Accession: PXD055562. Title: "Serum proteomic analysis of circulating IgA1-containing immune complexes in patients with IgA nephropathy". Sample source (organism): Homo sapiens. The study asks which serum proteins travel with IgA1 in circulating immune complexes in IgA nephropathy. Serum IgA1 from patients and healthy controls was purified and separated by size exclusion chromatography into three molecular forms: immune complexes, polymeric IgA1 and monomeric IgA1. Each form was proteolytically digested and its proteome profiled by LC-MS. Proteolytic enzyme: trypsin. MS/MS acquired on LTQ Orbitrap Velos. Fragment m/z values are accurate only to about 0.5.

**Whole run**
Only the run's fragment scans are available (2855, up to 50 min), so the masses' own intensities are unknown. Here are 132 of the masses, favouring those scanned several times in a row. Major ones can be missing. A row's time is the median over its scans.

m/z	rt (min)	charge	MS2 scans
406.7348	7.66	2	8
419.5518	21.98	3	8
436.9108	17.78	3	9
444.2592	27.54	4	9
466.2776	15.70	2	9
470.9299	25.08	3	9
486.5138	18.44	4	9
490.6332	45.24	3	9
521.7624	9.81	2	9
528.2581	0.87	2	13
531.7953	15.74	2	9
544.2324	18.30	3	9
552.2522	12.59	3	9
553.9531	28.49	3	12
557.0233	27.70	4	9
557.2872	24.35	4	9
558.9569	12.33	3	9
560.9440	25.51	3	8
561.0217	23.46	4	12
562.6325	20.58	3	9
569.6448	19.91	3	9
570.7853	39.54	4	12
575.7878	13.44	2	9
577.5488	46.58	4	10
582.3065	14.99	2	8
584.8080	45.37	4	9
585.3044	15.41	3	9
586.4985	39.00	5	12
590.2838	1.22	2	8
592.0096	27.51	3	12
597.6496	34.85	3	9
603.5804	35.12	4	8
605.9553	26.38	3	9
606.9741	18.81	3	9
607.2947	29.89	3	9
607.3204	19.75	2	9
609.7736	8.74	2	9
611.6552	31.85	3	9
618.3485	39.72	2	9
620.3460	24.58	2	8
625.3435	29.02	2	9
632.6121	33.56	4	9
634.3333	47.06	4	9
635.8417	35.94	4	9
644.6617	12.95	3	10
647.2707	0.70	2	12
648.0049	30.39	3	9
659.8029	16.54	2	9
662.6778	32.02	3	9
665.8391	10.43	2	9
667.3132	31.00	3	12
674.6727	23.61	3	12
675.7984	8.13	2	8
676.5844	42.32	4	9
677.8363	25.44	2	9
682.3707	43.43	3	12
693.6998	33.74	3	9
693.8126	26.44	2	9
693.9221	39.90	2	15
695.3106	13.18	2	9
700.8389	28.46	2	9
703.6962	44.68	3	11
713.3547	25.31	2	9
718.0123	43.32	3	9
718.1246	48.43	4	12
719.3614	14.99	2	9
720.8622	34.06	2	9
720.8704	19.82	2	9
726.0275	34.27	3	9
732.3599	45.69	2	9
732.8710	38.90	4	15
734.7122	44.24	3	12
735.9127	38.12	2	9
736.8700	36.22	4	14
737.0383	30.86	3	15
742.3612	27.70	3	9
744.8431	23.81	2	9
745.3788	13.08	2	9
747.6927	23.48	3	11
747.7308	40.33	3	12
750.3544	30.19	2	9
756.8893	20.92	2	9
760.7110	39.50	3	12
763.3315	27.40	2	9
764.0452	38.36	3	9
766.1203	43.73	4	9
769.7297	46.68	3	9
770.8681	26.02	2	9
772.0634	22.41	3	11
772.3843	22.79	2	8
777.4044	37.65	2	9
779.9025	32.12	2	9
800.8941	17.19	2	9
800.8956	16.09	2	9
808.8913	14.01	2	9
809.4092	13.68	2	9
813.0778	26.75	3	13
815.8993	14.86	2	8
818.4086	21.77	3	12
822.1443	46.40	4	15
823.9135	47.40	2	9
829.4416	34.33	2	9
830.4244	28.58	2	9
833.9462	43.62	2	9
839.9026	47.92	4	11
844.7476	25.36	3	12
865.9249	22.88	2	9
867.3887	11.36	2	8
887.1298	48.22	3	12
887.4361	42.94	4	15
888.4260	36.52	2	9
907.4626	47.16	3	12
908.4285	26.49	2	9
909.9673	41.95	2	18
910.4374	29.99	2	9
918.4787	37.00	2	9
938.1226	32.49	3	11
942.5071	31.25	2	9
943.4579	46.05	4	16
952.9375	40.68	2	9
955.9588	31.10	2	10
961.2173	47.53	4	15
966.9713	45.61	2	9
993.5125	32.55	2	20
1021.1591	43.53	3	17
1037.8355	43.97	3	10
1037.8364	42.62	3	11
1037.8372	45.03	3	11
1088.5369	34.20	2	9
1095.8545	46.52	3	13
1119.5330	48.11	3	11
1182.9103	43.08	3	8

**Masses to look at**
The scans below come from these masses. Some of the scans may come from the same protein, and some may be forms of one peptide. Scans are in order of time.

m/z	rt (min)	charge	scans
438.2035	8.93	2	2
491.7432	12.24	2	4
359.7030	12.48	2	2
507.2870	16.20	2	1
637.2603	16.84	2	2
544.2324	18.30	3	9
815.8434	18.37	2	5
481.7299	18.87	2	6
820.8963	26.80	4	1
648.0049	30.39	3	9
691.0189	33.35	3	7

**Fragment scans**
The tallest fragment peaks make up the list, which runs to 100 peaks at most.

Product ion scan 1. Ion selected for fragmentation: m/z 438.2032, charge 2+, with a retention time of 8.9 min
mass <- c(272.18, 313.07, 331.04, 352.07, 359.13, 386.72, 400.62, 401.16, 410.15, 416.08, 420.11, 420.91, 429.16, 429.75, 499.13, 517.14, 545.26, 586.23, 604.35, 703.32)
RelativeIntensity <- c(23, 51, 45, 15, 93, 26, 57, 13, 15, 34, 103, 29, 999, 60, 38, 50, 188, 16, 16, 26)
Interpretation: GDGTWSPR
Estimated confidence: 99%
Ions assigned: 272.18 -> y2, 313.07 -> b4-18, 331.04 -> b4, 359.13 -> y3, 400.62 -> y7-18^2+, 429.16 -> precursor-18^2+, 499.13 -> b5-18, 517.14 -> b5, 545.26 -> y4, 586.23 -> b6-18, 703.32 -> y6

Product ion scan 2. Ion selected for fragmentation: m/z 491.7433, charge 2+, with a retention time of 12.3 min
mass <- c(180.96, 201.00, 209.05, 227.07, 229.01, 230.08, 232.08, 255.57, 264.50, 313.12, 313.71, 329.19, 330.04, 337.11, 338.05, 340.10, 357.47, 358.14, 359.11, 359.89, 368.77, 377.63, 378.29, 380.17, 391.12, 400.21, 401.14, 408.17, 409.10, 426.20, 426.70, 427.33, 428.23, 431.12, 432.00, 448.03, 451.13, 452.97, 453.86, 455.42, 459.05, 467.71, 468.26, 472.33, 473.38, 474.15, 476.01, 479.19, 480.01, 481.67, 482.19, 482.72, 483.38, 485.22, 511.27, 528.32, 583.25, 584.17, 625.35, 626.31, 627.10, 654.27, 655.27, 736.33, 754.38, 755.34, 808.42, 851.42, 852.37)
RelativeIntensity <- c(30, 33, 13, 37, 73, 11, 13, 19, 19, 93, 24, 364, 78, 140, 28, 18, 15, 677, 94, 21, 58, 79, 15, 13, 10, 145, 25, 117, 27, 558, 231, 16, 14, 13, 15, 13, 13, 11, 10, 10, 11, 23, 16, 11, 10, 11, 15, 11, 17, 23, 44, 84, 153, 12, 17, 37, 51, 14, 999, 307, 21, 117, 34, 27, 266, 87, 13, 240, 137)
Interpretation: MPEAGPAPGR
Estimated confidence: 75%
Ions assigned: 201.00 -> a2, 229.01 -> b2, 313.12 -> y7^2+, 329.19 -> y3, 358.14 -> b3, 359.11 -> b3 13C, 377.63 -> y8^2+, 400.21 -> y4, 426.20 -> y9^2+, 482.72 -> precursor-18^2+, 583.25 -> b6, 584.17 -> b6 13C, 625.35 -> y7, 626.31 -> y7 13C, 654.27 -> b7, 655.27 -> b7 13C, 736.33 -> y8-18, 754.38 -> y8, 755.34 -> y8 13C, 851.42 -> y9, 852.37 -> y9 13C

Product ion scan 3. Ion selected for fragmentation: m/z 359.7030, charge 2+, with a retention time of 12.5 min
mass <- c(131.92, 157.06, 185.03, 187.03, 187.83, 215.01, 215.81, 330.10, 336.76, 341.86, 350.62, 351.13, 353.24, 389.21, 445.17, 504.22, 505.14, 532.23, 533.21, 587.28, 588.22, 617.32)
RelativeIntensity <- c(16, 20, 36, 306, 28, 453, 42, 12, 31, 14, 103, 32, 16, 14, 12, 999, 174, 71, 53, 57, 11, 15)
Interpretation: none found

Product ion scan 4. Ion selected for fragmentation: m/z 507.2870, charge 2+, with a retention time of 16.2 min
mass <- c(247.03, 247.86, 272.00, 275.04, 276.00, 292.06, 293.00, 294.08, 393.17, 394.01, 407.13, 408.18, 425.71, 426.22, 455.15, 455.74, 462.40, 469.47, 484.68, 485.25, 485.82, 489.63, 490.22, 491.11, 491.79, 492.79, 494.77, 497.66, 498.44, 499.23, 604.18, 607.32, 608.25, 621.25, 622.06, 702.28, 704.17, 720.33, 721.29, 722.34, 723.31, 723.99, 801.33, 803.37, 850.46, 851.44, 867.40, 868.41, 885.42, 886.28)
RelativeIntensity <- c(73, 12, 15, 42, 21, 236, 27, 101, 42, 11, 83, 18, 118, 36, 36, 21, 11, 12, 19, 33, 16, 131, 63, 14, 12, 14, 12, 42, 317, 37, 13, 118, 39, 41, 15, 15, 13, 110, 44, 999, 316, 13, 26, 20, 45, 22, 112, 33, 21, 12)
Interpretation: YKDTIVFK
Estimated confidence: 99%
Ions assigned: 275.04 -> b2-17, 292.06 -> b2, 294.08 -> y2, 393.17 -> y3, 394.01 -> y3 13C, 407.13 -> b3, 408.18 -> b3 13C, 425.71 -> y7^2+, 490.22 -> b4-18, 498.44 -> precursor-18^2+, 607.32 -> y5, 608.25 -> y5 13C, 621.25 -> b5, 622.06 -> b5 13C, 720.33 -> b6, 721.29 -> b6 13C, 722.34 -> y6, 723.31 -> y6 13C, 867.40 -> b7, 868.41 -> b7 13C

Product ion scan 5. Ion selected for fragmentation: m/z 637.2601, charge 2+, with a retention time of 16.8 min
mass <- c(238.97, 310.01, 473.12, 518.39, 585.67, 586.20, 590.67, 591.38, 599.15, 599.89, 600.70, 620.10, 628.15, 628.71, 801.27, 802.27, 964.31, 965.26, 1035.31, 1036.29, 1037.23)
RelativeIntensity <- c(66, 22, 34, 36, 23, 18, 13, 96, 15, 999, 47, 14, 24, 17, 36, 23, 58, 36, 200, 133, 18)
Interpretation: HSGEENFYAYG
Estimated confidence: 99%
Ions assigned: 238.97 -> y2, 310.01 -> y3, 473.12 -> y4, 591.38 -> b10-17^2+, 599.89 -> b10^2+, 628.15 -> precursor-18^2+, 801.27 -> b7, 802.27 -> b7 13C, 964.31 -> b8, 965.26 -> b8 13C, 1035.31 -> b9, 1036.29 -> b9 13C

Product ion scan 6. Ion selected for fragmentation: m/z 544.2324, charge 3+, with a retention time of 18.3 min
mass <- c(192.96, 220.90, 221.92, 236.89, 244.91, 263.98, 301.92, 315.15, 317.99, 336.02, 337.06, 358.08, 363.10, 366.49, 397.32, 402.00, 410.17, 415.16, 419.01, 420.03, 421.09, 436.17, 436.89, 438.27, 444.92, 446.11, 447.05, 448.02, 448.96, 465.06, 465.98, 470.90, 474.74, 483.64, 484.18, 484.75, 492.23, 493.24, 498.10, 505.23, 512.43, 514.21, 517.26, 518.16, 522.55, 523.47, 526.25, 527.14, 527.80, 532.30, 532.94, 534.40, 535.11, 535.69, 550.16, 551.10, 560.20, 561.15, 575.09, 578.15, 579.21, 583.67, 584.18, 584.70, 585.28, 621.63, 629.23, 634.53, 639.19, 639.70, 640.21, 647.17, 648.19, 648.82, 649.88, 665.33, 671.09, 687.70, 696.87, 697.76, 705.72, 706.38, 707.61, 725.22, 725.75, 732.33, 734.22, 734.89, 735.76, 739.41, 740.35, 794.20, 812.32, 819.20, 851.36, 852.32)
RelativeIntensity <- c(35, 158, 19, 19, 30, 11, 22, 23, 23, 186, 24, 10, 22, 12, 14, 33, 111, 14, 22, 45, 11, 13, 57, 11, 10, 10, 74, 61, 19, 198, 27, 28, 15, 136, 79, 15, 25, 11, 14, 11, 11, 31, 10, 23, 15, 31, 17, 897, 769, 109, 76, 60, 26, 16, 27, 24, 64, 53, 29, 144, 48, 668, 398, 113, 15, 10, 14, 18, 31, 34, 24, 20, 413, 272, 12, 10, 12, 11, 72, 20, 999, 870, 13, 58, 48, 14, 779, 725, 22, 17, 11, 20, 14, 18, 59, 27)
Interpretation: YGDEISFSCHETSR
Estimated confidence: 99%
Ions assigned: 220.90 -> b2, 317.99 -> b3-18, 336.02 -> b3, 363.10 -> y3, 410.17 -> y7^2+, 447.05 -> b4-18, 465.06 -> b4, 465.98 -> b4 13C, 483.64 -> y8^2+, 492.23 -> y4, 527.14 -> y9^2+, 560.20 -> b5-18, 578.15 -> b5, 579.21 -> b5 13C, 583.67 -> y10^2+, 648.19 -> y11^2+, 705.72 -> y12^2+, 734.22 -> y13^2+

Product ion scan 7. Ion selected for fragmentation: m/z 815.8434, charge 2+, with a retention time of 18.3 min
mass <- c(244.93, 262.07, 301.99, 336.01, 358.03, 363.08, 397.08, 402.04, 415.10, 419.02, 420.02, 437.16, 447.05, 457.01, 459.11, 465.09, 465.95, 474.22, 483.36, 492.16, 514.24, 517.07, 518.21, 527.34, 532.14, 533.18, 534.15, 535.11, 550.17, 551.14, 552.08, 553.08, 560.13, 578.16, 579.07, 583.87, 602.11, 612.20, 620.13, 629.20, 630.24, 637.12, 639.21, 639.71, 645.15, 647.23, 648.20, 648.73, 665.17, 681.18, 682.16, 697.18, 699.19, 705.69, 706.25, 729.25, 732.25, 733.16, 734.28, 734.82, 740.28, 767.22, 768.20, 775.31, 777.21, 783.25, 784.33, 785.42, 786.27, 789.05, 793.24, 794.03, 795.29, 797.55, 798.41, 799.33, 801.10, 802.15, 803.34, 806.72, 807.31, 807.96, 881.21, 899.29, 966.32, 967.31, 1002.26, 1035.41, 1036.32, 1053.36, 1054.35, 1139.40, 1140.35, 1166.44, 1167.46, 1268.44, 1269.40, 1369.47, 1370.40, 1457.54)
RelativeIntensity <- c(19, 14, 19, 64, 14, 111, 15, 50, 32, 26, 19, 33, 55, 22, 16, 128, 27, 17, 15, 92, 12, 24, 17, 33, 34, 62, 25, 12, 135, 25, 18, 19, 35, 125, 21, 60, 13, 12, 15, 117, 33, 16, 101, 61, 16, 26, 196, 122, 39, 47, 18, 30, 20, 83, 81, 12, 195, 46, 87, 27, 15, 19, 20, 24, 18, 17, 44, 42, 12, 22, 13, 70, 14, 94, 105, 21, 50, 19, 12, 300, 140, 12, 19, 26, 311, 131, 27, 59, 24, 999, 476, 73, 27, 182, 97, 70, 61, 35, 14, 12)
Same neutral mass as scan 6, in a different charge state and at about the same time. Shared peaks include that scan's b4, b5, y3, y4, y9^2+, y10^2+, y12^2+ and y13^2+.
Interpretation: YGDEISFSCHETSR
Estimated confidence: 99%
Ions assigned: 262.07 -> y2, 336.01 -> b3, 363.08 -> y3, 437.16 -> a4, 447.05 -> b4-18, 465.09 -> b4, 465.95 -> b4 13C, 492.16 -> y4, 527.34 -> y9^2+, 550.17 -> a5, 560.13 -> b5-18, 578.16 -> b5, 579.07 -> b5 13C, 583.87 -> y10^2+, 629.20 -> y5, 630.24 -> y5 13C, 639.21 -> y11-18^2+, 647.23 -> b6-18, 648.73 -> y11^2+, 665.17 -> b6, 705.69 -> y12^2+, 732.25 -> y6, 733.16 -> y6 13C, 734.28 -> y13^2+, 784.33 -> a7, 806.72 -> precursor-18^2+, 899.29 -> b8, 966.32 -> y8, 967.31 -> y8 13C, 1002.26 -> b9, 1035.41 -> y9-18, 1053.36 -> y9, 1054.35 -> y9 13C, 1139.40 -> b10, 1140.35 -> b10 13C, 1166.44 -> y10, 1167.46 -> y10 13C, 1268.44 -> b11, 1269.40 -> b11 13C, 1369.47 -> b12, 1370.40 -> b12 13C

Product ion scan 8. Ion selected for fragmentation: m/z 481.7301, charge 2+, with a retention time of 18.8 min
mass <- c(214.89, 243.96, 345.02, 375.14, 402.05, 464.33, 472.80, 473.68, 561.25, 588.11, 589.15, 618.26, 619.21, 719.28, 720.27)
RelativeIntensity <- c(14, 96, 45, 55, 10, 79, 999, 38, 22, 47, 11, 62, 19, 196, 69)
Interpretation: NQTEDSLR
Estimated confidence: 80%
Ions assigned: 375.14 -> y3, 472.80 -> precursor-18^2+, 588.11 -> b5, 589.15 -> b5 13C

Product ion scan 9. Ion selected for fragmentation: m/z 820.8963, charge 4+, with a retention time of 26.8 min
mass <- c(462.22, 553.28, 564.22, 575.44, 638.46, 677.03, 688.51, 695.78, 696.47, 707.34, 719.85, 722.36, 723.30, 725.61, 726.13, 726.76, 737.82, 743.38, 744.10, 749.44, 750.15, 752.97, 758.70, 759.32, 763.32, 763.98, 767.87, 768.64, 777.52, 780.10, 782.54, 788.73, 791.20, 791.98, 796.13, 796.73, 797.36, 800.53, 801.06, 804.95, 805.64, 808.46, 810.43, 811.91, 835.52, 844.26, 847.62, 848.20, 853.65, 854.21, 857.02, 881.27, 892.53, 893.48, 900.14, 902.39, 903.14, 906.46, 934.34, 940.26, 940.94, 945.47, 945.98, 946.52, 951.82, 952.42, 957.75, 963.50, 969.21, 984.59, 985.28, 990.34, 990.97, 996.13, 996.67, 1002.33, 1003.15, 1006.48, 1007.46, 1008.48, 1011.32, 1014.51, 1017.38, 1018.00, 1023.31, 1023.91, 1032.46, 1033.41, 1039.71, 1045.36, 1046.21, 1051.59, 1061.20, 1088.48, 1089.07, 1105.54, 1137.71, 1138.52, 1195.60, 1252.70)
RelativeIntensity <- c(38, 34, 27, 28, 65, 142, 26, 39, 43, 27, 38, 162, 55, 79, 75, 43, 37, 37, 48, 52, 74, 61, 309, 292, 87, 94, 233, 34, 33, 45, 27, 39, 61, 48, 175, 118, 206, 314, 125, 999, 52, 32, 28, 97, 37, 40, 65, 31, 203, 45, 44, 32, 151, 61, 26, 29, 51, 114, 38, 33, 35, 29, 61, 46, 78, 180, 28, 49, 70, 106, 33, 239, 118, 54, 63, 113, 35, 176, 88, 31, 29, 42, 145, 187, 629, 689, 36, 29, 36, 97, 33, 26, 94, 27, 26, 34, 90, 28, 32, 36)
Interpretation: VMITHGVDVTAQDTTGHSALHLAAKNSHHEC
Estimated confidence: 99%
Ions assigned: 677.03 -> y19^3+, 759.32 -> y14^2+, 804.95 -> b16-18^2+, 952.42 -> b9, 1018.00 -> b20^2+, 1061.20 -> y30^3+, 1252.70 -> b12

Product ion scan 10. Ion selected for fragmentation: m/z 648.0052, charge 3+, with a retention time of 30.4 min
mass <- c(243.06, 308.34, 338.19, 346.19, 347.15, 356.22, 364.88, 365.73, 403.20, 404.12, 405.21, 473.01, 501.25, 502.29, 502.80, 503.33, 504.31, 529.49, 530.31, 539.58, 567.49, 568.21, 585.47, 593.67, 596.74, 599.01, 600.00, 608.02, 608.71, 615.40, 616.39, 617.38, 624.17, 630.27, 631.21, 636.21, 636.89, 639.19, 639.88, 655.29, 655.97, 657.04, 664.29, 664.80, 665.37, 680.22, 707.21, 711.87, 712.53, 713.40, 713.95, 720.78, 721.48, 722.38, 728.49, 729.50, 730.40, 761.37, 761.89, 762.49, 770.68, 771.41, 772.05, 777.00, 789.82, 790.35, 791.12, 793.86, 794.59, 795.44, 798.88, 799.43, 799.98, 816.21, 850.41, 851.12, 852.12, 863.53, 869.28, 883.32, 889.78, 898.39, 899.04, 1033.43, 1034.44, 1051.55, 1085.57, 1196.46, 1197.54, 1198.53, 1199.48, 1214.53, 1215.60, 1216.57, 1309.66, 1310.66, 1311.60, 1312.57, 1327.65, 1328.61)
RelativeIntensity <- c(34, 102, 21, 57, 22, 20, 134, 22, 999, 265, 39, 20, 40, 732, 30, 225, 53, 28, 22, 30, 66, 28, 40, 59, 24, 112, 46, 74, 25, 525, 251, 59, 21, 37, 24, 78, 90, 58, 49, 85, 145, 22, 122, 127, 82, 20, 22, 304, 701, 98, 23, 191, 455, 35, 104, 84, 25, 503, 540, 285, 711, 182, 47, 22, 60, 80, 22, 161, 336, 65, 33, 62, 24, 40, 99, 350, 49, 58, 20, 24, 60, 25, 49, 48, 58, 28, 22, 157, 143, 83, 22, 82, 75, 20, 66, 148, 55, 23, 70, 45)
Interpretation: EIIYECDKGYILVGQAK
Estimated confidence: 99%
Ions assigned: 243.06 -> b2, 308.34 -> y6^2+, 338.19 -> b3-18, 346.19 -> y3, 356.22 -> b3, 364.88 -> y7^2+, 403.20 -> y4, 404.12 -> y4 13C, 501.25 -> b4-18, 502.29 -> y5, 615.40 -> y6, 616.39 -> y6 13C, 630.27 -> b5-18, 655.29 -> b11-18^2+, 664.80 -> b11^2+, 712.53 -> y13^2+, 720.78 -> b12^2+, 728.49 -> y7, 761.37 -> b13-18^2+, 770.68 -> b13^2+, 790.35 -> b14-17^2+ or b14-18^2+, 793.86 -> y14^2+, 798.88 -> b14^2+, 850.41 -> y15^2+, 1051.55 -> b9, 1196.46 -> b10-18, 1197.54 -> b10-18 13C, 1214.53 -> b10, 1215.60 -> b10 13C, 1327.65 -> b11, 1328.61 -> b11 13C

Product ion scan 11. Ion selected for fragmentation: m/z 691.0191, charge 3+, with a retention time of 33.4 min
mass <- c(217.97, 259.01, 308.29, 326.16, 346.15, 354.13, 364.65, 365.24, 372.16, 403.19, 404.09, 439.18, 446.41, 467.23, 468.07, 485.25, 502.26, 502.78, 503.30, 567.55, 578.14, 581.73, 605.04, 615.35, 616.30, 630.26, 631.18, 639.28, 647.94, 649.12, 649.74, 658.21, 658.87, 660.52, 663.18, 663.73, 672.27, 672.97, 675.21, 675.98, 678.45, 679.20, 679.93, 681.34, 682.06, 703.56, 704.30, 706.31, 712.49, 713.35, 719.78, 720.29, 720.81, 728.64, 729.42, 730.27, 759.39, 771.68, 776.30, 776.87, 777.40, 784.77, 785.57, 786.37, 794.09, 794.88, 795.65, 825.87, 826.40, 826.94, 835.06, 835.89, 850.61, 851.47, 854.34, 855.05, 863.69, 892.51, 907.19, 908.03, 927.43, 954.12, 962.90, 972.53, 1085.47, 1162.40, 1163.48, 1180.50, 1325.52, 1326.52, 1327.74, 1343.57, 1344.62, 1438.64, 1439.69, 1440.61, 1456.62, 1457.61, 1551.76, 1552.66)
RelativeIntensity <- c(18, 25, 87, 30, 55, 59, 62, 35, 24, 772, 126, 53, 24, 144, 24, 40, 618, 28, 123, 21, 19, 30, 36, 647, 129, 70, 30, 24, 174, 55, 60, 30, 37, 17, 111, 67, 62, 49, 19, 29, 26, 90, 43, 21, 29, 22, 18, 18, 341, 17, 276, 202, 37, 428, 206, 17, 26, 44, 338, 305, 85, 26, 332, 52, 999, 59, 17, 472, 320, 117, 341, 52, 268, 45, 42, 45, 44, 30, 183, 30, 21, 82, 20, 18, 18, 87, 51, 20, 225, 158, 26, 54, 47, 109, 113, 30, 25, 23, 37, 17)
Compared with scan 10, the neutral mass is about 129.04 Da heavier. Shared peaks include scan 10's y4, y5, y6, y6^2+, y7^2+, y13^2+, y14^2+ and y15^2+. Moved by the same mass, divided by the ion's charge: that scan's b2 to 372.16 (b3 here), b9 to 1180.50 (b10 here), b10 to 1343.57 (b11 here), b11 to 1456.62 (b12 here), b12^2+ to 785.57 (b13^2+ here).
Interpretation: EEIIYECDKGYILVGQAK
Estimated confidence: 99%
Ions assigned: 259.01 -> b2, 308.29 -> y6^2+, 346.15 -> y3, 364.65 -> y7^2+, 372.16 -> b3, 403.19 -> y4, 404.09 -> y4 13C, 446.41 -> y8^2+, 467.23 -> b4-18, 468.07 -> b4-18 13C, 502.26 -> y5, 615.35 -> y6, 616.30 -> y6 13C, 630.26 -> b5-18, 631.18 -> b5-18 13C, 647.94 -> y12^2+, 663.18 -> b11-18^2+, 672.27 -> b11^2+, 712.49 -> y13^2+, 719.78 -> b12-18^2+, 728.64 -> y7 or b12^2+, 759.39 -> b6-18, 776.30 -> b13-18^2+, 785.57 -> b13^2+, 794.09 -> y14^2+, 825.87 -> b14-18^2+, 835.06 -> b14^2+, 850.61 -> y15^2+, 863.69 -> b15^2+, 907.19 -> y16^2+, 927.43 -> b16^2+, 954.12 -> b17-18^2+, 1162.40 -> b10-18, 1180.50 -> b10, 1325.52 -> b11-18, 1326.52 -> b11-18 13C, 1343.57 -> b11, 1344.62 -> b11 13C, 1438.64 -> b12-18, 1439.69 -> b12-17, 1440.61 -> b12-17 13C, 1456.62 -> b12, 1457.61 -> b12 13C, 1551.76 -> b13-18

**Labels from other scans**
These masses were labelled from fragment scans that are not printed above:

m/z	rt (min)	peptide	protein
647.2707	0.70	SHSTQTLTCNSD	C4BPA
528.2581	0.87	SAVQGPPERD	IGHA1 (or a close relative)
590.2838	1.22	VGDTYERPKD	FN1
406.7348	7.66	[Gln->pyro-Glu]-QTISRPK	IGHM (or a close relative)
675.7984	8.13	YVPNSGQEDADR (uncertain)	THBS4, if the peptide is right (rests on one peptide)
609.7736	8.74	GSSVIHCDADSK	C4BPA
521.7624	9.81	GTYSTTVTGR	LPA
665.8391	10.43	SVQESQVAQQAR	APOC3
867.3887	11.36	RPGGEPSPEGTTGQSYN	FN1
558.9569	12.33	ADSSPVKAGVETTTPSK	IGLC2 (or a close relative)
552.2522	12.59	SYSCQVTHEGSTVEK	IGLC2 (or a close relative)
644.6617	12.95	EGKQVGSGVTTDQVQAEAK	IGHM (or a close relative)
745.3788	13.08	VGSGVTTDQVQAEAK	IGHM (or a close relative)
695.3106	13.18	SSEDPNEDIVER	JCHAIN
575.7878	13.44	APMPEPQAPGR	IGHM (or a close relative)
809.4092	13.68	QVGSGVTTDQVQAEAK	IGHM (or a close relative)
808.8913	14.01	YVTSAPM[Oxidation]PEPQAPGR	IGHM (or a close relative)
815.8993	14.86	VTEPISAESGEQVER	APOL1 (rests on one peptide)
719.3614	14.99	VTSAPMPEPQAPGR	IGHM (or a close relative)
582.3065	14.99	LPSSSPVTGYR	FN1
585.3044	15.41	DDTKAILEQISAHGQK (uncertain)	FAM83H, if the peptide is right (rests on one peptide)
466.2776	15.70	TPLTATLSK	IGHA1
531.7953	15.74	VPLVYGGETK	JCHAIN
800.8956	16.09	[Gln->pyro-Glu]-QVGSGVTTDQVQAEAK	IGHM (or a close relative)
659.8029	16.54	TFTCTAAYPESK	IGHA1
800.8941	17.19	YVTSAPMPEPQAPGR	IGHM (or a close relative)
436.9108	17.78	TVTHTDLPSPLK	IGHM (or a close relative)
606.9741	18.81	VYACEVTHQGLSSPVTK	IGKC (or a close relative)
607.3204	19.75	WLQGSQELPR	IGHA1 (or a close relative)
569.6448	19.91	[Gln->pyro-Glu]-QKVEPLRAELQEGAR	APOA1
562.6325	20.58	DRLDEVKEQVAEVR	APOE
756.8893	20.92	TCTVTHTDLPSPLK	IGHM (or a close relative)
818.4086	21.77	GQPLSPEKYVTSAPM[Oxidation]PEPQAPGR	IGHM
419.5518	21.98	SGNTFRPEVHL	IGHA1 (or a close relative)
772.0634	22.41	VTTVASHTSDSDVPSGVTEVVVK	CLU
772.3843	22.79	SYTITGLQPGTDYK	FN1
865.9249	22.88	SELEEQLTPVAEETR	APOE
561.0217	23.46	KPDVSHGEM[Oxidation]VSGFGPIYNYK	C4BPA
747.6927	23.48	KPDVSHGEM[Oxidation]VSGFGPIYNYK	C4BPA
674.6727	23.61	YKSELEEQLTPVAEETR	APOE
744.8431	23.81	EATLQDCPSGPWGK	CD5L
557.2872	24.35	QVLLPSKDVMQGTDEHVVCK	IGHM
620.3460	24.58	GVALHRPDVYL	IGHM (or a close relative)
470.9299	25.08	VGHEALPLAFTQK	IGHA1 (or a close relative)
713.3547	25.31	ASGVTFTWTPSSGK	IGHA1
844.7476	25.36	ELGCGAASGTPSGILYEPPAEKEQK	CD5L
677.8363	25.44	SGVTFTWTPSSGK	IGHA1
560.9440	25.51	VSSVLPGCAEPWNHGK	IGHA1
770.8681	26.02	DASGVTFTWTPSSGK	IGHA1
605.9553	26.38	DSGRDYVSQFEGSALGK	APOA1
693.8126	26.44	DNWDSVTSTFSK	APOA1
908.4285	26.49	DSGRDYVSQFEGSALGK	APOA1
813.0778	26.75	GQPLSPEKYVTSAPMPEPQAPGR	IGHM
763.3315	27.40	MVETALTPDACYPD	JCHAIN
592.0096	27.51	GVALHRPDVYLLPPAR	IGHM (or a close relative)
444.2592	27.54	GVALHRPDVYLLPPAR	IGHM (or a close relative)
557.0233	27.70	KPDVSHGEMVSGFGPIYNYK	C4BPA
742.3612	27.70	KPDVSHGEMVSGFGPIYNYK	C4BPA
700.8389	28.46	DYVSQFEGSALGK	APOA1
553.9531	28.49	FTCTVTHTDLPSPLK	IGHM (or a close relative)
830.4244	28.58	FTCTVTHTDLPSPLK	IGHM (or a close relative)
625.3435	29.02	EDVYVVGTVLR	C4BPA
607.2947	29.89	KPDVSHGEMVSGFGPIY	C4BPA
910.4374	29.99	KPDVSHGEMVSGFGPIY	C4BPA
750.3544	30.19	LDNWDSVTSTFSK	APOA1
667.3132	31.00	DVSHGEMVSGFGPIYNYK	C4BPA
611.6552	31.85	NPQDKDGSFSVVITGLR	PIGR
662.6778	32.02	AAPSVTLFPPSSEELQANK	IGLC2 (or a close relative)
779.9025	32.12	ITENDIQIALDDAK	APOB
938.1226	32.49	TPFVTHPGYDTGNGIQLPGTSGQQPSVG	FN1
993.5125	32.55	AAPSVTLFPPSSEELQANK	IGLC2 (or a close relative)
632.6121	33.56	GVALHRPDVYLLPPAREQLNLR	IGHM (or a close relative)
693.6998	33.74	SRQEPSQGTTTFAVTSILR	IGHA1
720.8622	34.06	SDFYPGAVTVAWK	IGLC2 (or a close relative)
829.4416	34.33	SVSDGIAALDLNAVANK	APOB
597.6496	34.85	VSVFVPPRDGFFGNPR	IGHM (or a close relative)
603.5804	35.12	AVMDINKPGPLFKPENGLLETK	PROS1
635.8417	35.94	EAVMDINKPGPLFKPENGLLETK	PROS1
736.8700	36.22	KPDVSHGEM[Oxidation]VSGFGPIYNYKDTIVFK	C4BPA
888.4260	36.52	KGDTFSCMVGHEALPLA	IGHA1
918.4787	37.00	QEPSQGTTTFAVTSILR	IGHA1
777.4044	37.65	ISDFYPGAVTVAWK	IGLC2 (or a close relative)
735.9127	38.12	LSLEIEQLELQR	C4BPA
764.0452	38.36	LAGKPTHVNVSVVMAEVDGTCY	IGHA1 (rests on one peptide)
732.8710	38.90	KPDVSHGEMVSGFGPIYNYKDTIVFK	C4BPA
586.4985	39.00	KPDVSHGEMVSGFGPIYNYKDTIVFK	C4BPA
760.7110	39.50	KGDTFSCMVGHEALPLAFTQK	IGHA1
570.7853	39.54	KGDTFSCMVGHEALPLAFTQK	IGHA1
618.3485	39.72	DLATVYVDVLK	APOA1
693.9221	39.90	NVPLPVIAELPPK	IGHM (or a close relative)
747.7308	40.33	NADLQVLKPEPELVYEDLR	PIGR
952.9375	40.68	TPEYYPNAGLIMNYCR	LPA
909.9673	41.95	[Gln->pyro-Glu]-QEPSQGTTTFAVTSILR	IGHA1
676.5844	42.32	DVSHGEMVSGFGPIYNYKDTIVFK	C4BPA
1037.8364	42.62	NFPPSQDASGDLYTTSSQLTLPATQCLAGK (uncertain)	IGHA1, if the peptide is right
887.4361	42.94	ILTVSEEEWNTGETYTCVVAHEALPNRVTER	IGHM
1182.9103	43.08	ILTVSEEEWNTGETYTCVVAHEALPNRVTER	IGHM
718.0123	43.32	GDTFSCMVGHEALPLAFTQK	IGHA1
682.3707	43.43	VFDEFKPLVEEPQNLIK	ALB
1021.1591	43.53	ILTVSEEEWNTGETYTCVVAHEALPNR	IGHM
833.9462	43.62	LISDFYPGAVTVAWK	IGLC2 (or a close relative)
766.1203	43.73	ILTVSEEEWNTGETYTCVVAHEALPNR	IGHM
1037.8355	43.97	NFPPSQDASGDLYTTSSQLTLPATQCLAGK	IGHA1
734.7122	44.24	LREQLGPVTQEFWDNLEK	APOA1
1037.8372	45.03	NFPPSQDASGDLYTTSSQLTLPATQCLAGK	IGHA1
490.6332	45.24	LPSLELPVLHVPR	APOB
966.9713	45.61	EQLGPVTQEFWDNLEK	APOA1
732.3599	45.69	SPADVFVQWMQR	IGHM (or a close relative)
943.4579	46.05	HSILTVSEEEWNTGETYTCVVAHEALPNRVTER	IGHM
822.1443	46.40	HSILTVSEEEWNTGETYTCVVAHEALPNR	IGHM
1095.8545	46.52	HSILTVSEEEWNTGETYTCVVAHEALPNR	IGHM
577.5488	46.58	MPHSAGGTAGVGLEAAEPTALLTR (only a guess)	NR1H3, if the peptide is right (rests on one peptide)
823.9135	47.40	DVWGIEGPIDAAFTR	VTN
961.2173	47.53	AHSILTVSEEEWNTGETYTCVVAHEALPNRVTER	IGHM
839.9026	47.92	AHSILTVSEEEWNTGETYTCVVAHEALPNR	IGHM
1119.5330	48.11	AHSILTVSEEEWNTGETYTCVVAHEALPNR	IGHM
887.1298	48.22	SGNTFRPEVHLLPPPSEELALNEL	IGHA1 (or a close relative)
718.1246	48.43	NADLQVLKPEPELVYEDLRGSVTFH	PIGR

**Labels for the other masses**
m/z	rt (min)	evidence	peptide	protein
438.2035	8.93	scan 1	GDGTWSPR	C4BPA
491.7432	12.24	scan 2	MPEAGPAPGR (uncertain)	-
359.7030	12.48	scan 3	no label	-
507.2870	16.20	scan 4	YKDTIVFK	C4BPA
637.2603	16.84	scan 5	HSGEENFYAYG	C4BPA
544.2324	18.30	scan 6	YGDEISFSCHETSR	C4BPA
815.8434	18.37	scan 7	YGDEISFSCHETSR	C4BPA
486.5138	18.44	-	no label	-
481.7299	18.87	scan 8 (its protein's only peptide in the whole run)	NQTEDSLR (uncertain)	SLMAP, if the peptide is right (rests on one peptide)
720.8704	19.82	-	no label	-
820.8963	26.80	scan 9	VMITHGVDVTAQDTTGHSALHLAAKNSHHEC	RAI14
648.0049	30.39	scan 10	EIIYECDKGYILVGQAK	C4BPA
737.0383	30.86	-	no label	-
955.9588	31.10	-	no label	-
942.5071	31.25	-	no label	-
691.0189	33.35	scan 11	EEIIYECDKGYILVGQAK	C4BPA
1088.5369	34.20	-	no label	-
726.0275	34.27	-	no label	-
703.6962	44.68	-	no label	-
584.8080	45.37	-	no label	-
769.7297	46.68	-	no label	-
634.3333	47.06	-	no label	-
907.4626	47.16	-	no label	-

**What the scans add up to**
- Scans 1, 4, 5, 6, 7, 10 and 11: 6 peptides of C4b-binding protein alpha chain (C4BPA, P04003). These scans cover residues 186-196, 259-266, 391-404, 411-418 and 448-465 of its 597 residues.